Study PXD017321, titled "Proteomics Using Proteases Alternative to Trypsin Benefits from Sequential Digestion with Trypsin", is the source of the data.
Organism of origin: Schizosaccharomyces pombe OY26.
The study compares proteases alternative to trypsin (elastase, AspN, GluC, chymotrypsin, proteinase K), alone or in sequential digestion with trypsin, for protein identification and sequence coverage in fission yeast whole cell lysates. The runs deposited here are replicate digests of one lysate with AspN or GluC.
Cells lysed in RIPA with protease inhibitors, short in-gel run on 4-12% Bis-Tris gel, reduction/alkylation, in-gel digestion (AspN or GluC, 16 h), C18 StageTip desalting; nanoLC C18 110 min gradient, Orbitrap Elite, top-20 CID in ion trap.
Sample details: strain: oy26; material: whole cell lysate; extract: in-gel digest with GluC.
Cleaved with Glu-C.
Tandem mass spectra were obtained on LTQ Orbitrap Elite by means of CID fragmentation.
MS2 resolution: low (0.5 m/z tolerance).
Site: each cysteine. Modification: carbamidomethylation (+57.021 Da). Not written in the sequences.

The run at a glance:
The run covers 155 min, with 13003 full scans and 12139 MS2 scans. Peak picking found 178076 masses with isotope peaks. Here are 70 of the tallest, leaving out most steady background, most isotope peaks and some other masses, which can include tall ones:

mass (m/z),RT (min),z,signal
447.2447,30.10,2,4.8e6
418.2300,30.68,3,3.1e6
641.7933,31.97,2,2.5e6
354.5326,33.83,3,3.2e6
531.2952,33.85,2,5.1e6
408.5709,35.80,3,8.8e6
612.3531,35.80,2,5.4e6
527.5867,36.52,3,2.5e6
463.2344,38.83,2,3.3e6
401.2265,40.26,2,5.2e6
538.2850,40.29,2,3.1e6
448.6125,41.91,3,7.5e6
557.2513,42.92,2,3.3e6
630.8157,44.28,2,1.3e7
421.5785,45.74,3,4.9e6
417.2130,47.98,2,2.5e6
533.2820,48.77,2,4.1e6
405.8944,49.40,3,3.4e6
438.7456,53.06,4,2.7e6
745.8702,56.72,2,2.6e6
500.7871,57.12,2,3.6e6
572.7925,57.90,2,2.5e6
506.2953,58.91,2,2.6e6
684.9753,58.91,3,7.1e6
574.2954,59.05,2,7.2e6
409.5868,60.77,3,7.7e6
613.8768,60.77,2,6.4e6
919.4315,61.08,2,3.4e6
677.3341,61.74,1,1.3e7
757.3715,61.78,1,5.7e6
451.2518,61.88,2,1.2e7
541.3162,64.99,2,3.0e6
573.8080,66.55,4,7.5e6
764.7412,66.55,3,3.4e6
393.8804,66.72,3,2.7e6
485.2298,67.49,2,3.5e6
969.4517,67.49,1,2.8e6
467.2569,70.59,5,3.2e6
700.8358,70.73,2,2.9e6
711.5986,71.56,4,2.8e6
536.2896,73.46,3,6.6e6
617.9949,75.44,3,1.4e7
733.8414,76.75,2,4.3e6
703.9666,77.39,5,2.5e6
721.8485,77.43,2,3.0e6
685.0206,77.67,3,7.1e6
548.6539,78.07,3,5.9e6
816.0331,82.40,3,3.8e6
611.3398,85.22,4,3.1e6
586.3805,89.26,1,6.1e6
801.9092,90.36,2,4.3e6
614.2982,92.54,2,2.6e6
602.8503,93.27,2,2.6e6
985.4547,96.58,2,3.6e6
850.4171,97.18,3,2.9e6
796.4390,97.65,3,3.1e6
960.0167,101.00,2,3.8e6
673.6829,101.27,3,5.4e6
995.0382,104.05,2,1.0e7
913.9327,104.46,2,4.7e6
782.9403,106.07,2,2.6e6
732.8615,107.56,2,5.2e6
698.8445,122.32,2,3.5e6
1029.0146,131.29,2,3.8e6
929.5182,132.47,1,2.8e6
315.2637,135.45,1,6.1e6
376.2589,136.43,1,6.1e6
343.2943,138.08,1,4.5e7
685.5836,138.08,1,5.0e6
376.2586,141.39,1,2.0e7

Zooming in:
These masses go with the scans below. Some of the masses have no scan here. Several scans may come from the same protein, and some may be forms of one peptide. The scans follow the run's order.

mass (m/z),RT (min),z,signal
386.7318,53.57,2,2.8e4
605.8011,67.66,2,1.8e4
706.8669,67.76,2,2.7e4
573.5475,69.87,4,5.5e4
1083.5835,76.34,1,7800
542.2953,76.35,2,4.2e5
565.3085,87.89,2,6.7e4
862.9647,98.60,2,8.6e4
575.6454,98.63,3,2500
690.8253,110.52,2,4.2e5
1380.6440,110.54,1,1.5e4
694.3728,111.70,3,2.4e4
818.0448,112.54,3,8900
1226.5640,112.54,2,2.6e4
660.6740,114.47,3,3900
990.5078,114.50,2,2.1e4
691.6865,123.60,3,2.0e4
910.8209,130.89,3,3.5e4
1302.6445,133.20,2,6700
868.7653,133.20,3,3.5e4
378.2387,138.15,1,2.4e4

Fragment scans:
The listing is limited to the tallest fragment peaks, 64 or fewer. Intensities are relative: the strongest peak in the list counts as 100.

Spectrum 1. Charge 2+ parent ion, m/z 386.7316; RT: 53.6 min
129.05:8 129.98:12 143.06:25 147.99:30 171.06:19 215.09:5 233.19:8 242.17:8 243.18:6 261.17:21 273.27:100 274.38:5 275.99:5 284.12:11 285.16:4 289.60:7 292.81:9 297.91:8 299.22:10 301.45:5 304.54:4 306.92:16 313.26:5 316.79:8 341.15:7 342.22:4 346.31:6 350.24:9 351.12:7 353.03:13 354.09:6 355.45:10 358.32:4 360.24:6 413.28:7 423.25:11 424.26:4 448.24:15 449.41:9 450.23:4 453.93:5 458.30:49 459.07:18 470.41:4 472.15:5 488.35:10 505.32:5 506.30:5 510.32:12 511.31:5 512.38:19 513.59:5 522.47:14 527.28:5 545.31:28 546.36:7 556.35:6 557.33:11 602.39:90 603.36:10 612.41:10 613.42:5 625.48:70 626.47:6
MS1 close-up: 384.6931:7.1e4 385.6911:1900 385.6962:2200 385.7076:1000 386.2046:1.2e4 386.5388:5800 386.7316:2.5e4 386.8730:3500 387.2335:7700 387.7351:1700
Peak identities: y1 +E = 147.99 | y2 +L = 261.17 | y3 +V = 360.24 | y4 +K = 488.35 | y5 +N = 602.39 | b2 +GL = 171.06 | b4 +NK = 413.28 | b5 +V = 512.38 | b6 +L = 625.48 | y4-H2O = 470.41 | a2 = 143.06 | y5 13C = 603.36 | b6 13C = 626.47
Possible sequences: {"GLNKVLE": "99%"}
From: Endoplasmic reticulum transmembrane helix translocase (cta4, O14072)

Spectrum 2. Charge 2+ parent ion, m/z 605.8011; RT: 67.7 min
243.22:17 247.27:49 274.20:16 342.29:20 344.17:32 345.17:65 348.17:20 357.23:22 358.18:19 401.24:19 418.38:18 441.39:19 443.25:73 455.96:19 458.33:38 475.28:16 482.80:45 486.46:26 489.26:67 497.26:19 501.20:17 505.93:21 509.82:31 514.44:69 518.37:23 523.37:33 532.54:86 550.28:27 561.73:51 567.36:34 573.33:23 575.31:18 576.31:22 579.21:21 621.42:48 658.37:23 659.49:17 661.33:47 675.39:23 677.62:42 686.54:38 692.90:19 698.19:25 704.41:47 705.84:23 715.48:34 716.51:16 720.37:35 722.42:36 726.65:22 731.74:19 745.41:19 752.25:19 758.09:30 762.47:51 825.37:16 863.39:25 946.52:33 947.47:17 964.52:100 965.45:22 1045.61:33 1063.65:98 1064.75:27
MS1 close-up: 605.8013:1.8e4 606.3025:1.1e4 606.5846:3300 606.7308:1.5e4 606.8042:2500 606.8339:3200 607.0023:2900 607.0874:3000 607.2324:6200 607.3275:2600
Peak identities: y4 = 489.26 | y6 +AT = 661.33 | y7 +T = 762.47 | y8 +T = 863.39 | y9 +T = 964.52 | y10 +V = 1063.65 | b3 +FVT = 348.17 | b5 +TT = 550.28 | b6 +A = 621.42 | b7 +T = 722.42 | y3-H2O = 357.23 | y5-NH3 = 573.33 | y7-NH3 = 745.41 | b7-H2O = 704.41 | b2 or y2 = 247.27 | y9 13C = 965.45 | y10 13C = 1064.75
Possible sequences: {"FVTTTATNQVE": "90%", "VFTTTATNQVE": "5%"}
From: Actin-related protein 2/3 complex subunit 1 (arc1, P78774)

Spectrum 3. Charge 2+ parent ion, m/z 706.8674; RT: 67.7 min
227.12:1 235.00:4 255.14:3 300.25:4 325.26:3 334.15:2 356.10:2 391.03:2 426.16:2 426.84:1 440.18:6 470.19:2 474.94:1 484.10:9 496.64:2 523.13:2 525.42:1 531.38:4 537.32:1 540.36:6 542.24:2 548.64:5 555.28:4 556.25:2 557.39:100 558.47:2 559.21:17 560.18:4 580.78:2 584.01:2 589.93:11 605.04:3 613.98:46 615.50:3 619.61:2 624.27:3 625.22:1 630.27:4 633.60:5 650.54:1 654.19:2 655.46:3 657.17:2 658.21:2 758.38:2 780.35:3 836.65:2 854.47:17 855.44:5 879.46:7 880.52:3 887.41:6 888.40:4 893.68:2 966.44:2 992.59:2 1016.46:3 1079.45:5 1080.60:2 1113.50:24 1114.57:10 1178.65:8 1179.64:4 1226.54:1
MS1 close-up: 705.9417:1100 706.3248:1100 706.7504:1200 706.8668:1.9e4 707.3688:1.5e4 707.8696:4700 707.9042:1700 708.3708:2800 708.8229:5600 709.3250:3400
Peak identities: y2 +SE = 235.00 | y3 +V = 334.15 | y5 +PQ = 559.21 | y6 +A = 630.27 | y7 +K = 758.38 | y8 +E = 887.41 | y9 +E = 1016.46 | y10 +P = 1113.50 | y10(2+) = 557.39 | y11(2+) +L = 613.98 | b3 +SVL = 300.25 | b8 = 854.47 | b10 +PQ = 1079.45 | b11 +V = 1178.65 | b11(2+) = 589.93 | y5 13C = 560.18 | b8 13C = 855.44 | y8 13C = 888.40 | b10 13C = 1080.60 | y10 13C = 1114.57 | b11 13C = 1179.64
Possible sequences: {"SVLPEEKAPQVSE": "99%"}
From: Amino acid transporter 1 (aat1, Q9P5N2)

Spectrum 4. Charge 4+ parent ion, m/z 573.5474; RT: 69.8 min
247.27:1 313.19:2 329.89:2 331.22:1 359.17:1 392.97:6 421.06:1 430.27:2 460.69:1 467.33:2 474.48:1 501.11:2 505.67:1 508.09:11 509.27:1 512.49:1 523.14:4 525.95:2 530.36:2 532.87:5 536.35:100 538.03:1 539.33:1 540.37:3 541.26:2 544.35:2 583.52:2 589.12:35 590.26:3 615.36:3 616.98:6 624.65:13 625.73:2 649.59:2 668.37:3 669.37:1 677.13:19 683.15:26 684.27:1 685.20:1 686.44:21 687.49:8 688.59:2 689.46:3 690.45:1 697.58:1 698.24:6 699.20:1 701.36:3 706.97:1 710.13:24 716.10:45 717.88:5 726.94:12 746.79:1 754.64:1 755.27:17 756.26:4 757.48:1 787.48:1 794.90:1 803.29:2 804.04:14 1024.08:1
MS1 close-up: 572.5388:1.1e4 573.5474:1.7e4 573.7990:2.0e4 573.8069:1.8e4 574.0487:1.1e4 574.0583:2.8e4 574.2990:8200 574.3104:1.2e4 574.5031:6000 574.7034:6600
Peak identities: no ion series assigned
Possible sequences: unidentified

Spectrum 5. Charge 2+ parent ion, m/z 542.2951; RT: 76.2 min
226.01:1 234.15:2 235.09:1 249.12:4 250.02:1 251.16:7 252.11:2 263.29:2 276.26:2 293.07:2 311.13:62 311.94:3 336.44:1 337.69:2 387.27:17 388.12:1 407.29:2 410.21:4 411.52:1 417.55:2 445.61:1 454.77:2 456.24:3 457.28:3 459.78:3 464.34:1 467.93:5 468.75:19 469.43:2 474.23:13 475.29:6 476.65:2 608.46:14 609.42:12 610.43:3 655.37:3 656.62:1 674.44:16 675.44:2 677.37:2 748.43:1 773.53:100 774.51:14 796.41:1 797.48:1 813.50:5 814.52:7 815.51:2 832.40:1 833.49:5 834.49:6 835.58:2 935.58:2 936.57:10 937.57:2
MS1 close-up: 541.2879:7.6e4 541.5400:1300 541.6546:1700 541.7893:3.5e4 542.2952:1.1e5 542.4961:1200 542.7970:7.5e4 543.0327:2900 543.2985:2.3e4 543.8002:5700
Peak identities: y2 +YE = 311.13 | y3 +V = 410.21 | b7 = 674.44 | b8 +V = 773.53 | b8(2+) = 387.27 | b9 +Y = 936.57 | b9(2+) = 468.75 | b7 13C = 675.44 | b8 13C = 774.51 | b9 13C = 937.57
Possible sequences: {"HVVAGPLVYE": "99%"}
From: Protein rds1 (rds1, P53693)

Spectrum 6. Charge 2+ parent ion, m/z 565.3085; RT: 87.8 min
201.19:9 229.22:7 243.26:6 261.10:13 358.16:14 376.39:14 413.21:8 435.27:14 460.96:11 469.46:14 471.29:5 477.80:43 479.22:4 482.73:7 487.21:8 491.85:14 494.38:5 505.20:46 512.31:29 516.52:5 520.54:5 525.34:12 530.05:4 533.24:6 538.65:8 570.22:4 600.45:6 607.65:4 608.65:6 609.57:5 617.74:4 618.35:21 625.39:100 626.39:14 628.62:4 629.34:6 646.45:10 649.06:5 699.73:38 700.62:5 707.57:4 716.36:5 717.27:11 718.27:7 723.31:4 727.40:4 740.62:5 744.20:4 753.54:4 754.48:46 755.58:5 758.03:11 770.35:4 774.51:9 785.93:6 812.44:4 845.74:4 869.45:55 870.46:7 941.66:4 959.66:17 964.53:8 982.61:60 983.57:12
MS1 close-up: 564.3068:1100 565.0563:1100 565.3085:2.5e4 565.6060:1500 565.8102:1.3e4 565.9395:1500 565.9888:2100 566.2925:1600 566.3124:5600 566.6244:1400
Against scan 1, the neutral mass is about 357.15 Da heavier. Shared peaks include scan 1's b4, b5, b6 and y2. Shifted by that mass: scan 1's y1 to 505.20 (y4 here), y3 to 717.27 (y6 here), y5 to 959.66 (y8 here).
Peak identities: y2 +LE = 261.10 | y4 +ED = 505.20 | y5 +L = 618.35 | y6 +V = 717.27 | y8 +NK = 959.66 | b4 = 413.21 | b5 +V = 512.31 | b6 +L = 625.39 | b7 +E = 754.48 | b8 +D = 869.45 | b8(2+) = 435.27 | b9 +L = 982.61 | b9(2+) = 491.85 | y3-H2O = 358.16 | y4-H2O = 487.21 | b5-H2O = 494.38 | b9-H2O = 964.53 | b6 13C = 626.39 | b7 13C = 755.58 | b8 13C = 870.46 | b9 13C = 983.57
Possible sequences: {"GLNKVLEDLE": "99%"}
From: Endoplasmic reticulum transmembrane helix translocase (cta4, O14072)

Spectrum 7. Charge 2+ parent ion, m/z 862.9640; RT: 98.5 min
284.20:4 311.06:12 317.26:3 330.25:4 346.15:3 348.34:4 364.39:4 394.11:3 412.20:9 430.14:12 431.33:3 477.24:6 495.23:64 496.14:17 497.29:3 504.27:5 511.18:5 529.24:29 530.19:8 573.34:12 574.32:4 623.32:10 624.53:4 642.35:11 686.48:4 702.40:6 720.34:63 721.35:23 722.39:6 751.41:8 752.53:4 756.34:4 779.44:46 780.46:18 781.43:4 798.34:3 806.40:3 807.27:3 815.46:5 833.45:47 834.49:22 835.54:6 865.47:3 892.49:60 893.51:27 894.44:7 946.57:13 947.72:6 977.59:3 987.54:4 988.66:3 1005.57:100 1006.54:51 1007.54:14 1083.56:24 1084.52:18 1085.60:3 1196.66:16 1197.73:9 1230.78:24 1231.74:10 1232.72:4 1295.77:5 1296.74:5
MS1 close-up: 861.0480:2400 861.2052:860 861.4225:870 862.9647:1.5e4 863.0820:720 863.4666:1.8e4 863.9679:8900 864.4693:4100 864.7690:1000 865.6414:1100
Peak identities: y2 +YE = 311.06 | y4 +PS = 495.23 | y5 +K = 623.32 | y6 +P = 720.34 | y7 +L = 833.45 | y8 +I = 946.57 | y9 +H = 1083.56 | y10 +L = 1196.66 | y11 +V = 1295.77 | y14(2+) +TSQ = 806.40 | b4 = 430.14 | b5 +V = 529.24 | b6 +L = 642.35 | b7 +H = 779.44 | b8 +I = 892.49 | b9 +L = 1005.57 | b11 +PK = 1230.78 | y4-H2O = 477.24 | y6-H2O = 702.40 | y7-H2O = 815.46 | b3-H2O = 284.20 | b4-H2O = 412.20 | b5-H2O = 511.18 | b9-H2O = 987.54 | a7 = 751.41 | a9 = 977.59 | b4 13C = 431.33 | y4 13C = 496.14 | b5 13C = 530.19 | y6 13C = 721.35 | b7 13C = 780.46 | y7 13C = 834.49 | b8 13C = 893.51 | y8 13C = 947.72 | b9 13C = 1006.54 | y9 13C = 1084.52 | y10 13C = 1197.73 | b11 13C = 1231.74 | y11 13C = 1296.74
Possible sequences: {"[Acetyl]-ATSQVLHILPKPSYE": "99%"}
From: Actin-related protein 2/3 complex subunit 1 (arc1, P78774)

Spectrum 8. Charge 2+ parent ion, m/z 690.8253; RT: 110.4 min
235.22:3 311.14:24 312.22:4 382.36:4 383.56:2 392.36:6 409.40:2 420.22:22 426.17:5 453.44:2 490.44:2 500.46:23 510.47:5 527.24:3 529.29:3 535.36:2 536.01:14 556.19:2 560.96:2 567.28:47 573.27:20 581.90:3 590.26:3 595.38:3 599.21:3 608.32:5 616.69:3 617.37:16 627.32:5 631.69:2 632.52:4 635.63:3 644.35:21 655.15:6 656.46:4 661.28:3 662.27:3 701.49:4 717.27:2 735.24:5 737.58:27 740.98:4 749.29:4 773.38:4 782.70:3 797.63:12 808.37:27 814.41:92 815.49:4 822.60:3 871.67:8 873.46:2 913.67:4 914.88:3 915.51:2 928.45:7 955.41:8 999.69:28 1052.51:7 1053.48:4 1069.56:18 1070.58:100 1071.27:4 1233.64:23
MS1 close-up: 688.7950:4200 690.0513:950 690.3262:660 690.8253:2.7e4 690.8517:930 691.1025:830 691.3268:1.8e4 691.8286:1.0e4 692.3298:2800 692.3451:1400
Peak identities: y2 +YE = 311.14 | y6 = 567.28 | y8 +GI = 737.58 | y9 +A = 808.37 | y10 +F = 955.41 | y11 +N = 1069.56 | b3 +DPV = 312.22 | b4 +N = 426.17 | b5 +F = 573.27 | b6 +A = 644.35 | b7 +G = 701.49 | b8 +I = 814.41 | b9 +G = 871.67 | b10 +G = 928.45 | b11 +A = 999.69 | b12 +A = 1070.58 | b13 +Y = 1233.64 | b5-NH3 = 556.19 | b6-NH3 = 627.32 | b8 13C = 815.49
Possible sequences: {"DPVNFAGIGGAAYE": "99%"}
From: Protein rds1 (rds1, P53693)

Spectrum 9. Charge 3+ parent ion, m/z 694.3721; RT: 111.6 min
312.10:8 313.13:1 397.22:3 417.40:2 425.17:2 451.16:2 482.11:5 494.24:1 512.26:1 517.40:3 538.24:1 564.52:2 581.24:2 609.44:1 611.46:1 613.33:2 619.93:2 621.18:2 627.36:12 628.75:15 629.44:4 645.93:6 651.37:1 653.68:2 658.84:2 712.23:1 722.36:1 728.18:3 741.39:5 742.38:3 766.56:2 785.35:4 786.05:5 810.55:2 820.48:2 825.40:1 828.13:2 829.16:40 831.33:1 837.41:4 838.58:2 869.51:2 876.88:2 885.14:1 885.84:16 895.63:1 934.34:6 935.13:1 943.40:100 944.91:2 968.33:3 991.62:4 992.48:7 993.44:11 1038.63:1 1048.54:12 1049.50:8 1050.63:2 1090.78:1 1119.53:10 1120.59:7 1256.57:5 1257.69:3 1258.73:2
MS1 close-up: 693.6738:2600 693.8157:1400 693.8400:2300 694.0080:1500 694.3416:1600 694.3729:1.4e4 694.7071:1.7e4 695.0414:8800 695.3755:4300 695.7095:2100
Peak identities: y5 = 627.36 | y6 +N = 741.39 | y8 +YS = 991.62 | y9 +G = 1048.54 | y10 +A = 1119.53 | y11 +H = 1256.57 | y11(2+) = 628.75 | y14(2+) +SLL = 785.35 | y15(2+) +S = 829.16 | y16(2+) +I = 885.84 | y17(2+) +D = 943.40 | y18(2+) +V = 992.48 | b3 +PVD = 312.10 | b4 +I = 425.17 | b10(2+) = 517.40 | a4 = 397.22 | y6 13C = 742.38 | y9 13C = 1049.50 | y10 13C = 1120.59 | y11 13C = 1257.69
Possible sequences: {"PVDISSLLHAGYSNPLLRE": "99%"}
From: Delta-aminolevulinic acid dehydratase (hem2, P78974)

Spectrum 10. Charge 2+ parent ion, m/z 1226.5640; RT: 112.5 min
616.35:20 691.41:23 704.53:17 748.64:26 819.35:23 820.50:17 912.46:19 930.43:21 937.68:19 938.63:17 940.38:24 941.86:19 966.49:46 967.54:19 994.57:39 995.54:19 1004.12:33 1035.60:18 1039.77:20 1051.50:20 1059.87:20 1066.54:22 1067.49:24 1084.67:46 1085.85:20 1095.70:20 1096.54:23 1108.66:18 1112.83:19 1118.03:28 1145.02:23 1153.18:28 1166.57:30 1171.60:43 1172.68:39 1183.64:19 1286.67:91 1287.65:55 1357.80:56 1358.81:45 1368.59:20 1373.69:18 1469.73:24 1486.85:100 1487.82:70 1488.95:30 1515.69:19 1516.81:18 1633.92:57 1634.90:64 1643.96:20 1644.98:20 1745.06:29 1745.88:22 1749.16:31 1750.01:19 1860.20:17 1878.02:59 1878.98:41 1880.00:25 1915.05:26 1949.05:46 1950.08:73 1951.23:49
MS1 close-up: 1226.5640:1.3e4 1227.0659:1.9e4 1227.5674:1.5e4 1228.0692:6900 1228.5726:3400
Peak identities: y7 = 704.53 | y8 +D = 819.35 | y9 +F = 966.49 | y10 +E = 1095.70 | y11 +A = 1166.57 | y13 +SD = 1368.59 | y14 +F = 1515.69 | y15 +K = 1643.96 | y18 +GLT = 1915.05 | y19(2+) +Y = 1039.77 | y20(2+) +N = 1096.54 | b8 = 937.68 | b9 +F = 1084.67 | b10 +S = 1171.60 | b11 +D = 1286.67 | b12 +A = 1357.80 | b13 +E = 1486.85 | b14 +F = 1633.92 | b16 +DE = 1878.02 | b17 +A = 1949.05 | b21(2+) = 1153.18 | b6-NH3 = 691.41 | b13-NH3 = 1469.73 | y9 13C = 967.54 | b9 13C = 1085.85 | b10 13C = 1172.68 | b11 13C = 1287.65 | b12 13C = 1358.81 | b13 13C = 1487.82 | y14 13C = 1516.81 | b14 13C = 1634.90 | y15 13C = 1644.98 | b16 13C = 1878.98
Possible sequences: {"LFNYGLTKFSDAEFDEAGIDAE": "99%"}
From: Protein rds1 (rds1, P53693)

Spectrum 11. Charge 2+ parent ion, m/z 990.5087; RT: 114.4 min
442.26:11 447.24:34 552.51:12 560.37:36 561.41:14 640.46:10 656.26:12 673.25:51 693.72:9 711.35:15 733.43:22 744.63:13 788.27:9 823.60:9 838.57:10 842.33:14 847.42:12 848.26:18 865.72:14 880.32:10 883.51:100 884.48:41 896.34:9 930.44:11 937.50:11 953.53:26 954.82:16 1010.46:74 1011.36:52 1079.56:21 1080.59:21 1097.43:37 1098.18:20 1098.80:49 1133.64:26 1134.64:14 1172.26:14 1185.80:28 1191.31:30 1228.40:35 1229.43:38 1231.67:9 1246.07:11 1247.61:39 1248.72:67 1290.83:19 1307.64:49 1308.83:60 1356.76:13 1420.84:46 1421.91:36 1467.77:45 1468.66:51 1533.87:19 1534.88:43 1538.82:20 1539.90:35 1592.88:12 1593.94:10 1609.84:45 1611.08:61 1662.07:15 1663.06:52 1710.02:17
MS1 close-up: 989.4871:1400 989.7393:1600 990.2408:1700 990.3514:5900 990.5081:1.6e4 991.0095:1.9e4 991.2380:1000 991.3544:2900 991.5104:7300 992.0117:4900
Peak identities: y4 = 447.24 | y5 +L = 560.37 | y6 +L = 673.25 | y8 +PI = 883.51 | y10 +YS = 1133.64 | y11 +N = 1247.61 | y13 +GY = 1467.77 | y14 +A = 1538.82 | y15 +A = 1609.84 | b5 = 442.26 | b8 +AGY = 733.43 | b9 +N = 847.42 | b10 +Y = 1010.46 | b11 +S = 1097.43 | b13 +PI = 1307.64 | b14 +L = 1420.84 | b15 +L = 1533.87 | y6-NH3 = 656.26 | y9-NH3 = 953.53 | y15-NH3 = 1592.88 | b11-H2O = 1079.56 | b11-NH3 = 1080.59 | y5 13C = 561.41 | y8 13C = 884.48 | b10 13C = 1011.36 | y10 13C = 1134.64 | b14 13C = 1421.91 | y13 13C = 1468.66 | y15-NH3 13C = 1593.94
Possible sequences: {"SAIVAAGYNYSPILLQGNE": "99%"}
From: Actin-related protein 2/3 complex subunit 1 (arc1, P78774)

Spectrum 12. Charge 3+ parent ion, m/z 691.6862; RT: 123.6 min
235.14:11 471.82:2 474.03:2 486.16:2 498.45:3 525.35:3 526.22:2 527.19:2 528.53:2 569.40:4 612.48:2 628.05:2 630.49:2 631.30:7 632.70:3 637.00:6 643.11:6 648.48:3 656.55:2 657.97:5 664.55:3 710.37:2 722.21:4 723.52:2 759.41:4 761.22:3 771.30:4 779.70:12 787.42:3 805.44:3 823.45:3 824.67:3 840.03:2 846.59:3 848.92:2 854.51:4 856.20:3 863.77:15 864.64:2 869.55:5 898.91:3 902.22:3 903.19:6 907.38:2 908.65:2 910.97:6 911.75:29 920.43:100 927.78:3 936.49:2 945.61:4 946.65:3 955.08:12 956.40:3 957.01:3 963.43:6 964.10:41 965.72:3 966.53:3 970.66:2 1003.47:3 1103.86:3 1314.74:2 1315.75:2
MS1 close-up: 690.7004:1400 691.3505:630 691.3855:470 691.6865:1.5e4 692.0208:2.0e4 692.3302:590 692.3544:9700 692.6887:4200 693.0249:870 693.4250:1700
Peak identities: no ion series assigned
Possible sequences: none found

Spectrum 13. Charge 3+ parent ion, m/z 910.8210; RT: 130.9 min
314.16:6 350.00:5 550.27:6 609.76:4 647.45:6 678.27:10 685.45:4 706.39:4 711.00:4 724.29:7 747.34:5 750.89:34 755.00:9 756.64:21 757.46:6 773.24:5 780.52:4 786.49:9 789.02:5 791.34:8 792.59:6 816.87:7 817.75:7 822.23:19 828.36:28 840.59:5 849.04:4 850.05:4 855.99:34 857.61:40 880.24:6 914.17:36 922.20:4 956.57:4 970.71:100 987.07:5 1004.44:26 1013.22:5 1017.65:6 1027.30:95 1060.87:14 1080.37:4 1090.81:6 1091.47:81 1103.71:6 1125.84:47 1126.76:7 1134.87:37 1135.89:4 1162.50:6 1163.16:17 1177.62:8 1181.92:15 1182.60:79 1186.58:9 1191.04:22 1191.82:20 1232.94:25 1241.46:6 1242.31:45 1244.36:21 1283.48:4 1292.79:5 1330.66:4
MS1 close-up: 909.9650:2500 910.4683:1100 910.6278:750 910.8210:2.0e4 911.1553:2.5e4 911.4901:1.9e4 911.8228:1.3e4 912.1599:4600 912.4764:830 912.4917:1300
Peak identities: y5 = 550.27 | y6 +Q = 678.27 | y7 +L = 791.34 | y9 +LL = 1017.65 | y19(2+) = 1004.44 | y20(2+) +L = 1060.87 | y21(3+) +F = 756.64 | y23(2+) +YG = 1244.36 | b7 = 724.29 | b11 = 1186.58 | b14(2+) +SRA = 750.89 | b15(2+) +A = 786.49 | b17(2+) +AA = 857.61 | b18(2+) +L = 914.17 | b19(2+) +L = 970.71 | b20(2+) +L = 1027.30 | b21(2+) +Q = 1091.47 | b22(2+) +S = 1134.87 | b23(2+) +I = 1191.04 | b24(3+) +T = 828.36 | b24-H2O(2+) = 1232.94
Possible sequences: {"SGVYGFLPHLDSRAAAALLLQSITTE": "99%"}
From: Protein rds1 (rds1, P53693)

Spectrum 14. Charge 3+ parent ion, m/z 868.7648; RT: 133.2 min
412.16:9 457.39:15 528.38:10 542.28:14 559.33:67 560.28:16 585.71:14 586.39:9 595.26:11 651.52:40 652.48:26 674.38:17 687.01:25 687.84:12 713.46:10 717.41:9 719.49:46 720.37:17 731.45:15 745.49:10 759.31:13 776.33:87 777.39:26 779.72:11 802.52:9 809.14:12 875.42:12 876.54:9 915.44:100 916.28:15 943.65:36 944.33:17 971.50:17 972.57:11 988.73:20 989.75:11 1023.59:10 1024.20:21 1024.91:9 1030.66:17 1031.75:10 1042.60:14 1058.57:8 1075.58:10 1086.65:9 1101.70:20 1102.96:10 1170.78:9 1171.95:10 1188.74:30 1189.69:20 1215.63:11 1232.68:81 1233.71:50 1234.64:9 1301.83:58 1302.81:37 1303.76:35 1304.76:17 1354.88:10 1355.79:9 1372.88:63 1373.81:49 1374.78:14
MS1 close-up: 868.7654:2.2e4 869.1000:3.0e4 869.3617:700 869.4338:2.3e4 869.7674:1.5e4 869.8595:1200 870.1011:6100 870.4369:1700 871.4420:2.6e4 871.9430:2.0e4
Peak identities: y5 = 559.33 | y6 +C = 719.49 | y7 +G = 776.33 | y8 +V = 875.42 | y11 +PFI = 1232.68 | b7 = 731.45 | b8 +A = 802.52 | b10 +WS = 1075.58 | b11 +L = 1188.74 | b12 +I = 1301.83 | b12(2+) = 651.52 | b13 +A = 1372.88 | b13(2+) = 687.01 | b15(2+) +PF = 809.14 | b17(2+) +IV = 915.44 | b18(2+) +G = 943.65 | b19(2+) +C = 1023.59 | y11-NH3 = 1215.63 | b7-H2O = 713.46 | b11-H2O = 1170.78 | b13-H2O = 1354.88 | b9-NH3 or y9-NH3 = 971.50 | b9 or y9 = 988.73 | y5 13C = 560.28 | y6 13C = 720.37 | y7 13C = 777.39 | b11 13C = 1189.69 | y11 13C = 1233.71 | b12 13C = 1302.81 | b13-H2O 13C = 1355.79 | b13 13C = 1373.81
Possible sequences: {"TGIPQSFAWSLIAPFIVGCPAENE": "90%"}
From: Protein rds1 (rds1, P53693)

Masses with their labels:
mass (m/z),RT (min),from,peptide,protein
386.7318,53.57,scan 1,GLNKVLE,cta4
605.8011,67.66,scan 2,FVTTTATNQVE,arc1
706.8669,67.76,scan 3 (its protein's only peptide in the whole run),SVLPEEKAPQVSE,aat1 (rests on one peptide)
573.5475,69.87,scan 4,unassigned,-
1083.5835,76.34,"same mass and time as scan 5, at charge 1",HVVAGPLVYE,rds1
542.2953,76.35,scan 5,HVVAGPLVYE,rds1
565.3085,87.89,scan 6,GLNKVLEDLE,cta4
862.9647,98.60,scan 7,[Acetyl]-ATSQVLHILPKPSYE,arc1
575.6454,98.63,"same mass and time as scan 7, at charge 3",[Acetyl]-ATSQVLHILPKPSYE,arc1
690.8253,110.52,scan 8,DPVNFAGIGGAAYE,rds1
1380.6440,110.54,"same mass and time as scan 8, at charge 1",DPVNFAGIGGAAYE,rds1
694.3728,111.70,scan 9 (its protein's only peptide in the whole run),PVDISSLLHAGYSNPLLRE,hem2 (rests on one peptide)
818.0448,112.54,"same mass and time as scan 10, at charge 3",LFNYGLTKFSDAEFDEAGIDAE,rds1
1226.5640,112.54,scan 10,LFNYGLTKFSDAEFDEAGIDAE,rds1
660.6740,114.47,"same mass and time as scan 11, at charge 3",SAIVAAGYNYSPILLQGNE,arc1
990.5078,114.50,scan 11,SAIVAAGYNYSPILLQGNE,arc1
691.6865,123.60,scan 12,unassigned,-
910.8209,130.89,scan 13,SGVYGFLPHLDSRAAAALLLQSITTE,rds1
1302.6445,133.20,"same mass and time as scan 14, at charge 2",TGIPQSFAWSLIAPFIVGCPAENE,rds1
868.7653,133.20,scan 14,TGIPQSFAWSLIAPFIVGCPAENE,rds1
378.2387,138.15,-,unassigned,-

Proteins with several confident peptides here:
- Scans 1 and 6: 2 peptides of Endoplasmic reticulum transmembrane helix translocase (cta4, O14072). These scans cover residues 905-914 of its 1211 residues.
- Scans 2, 7 and 11: 3 peptides of Actin-related protein 2/3 complex subunit 1 (arc1, P78774). These scans cover residues 2-16, 26-36 and 263-281 of its 377 residues.
- Scans 5, 8, 10, 13 and 14: 5 peptides of Protein rds1 (rds1, P53693). These scans cover residues 25-38, 95-116, 172-197, 219-242 and 391-400 of its 402 residues.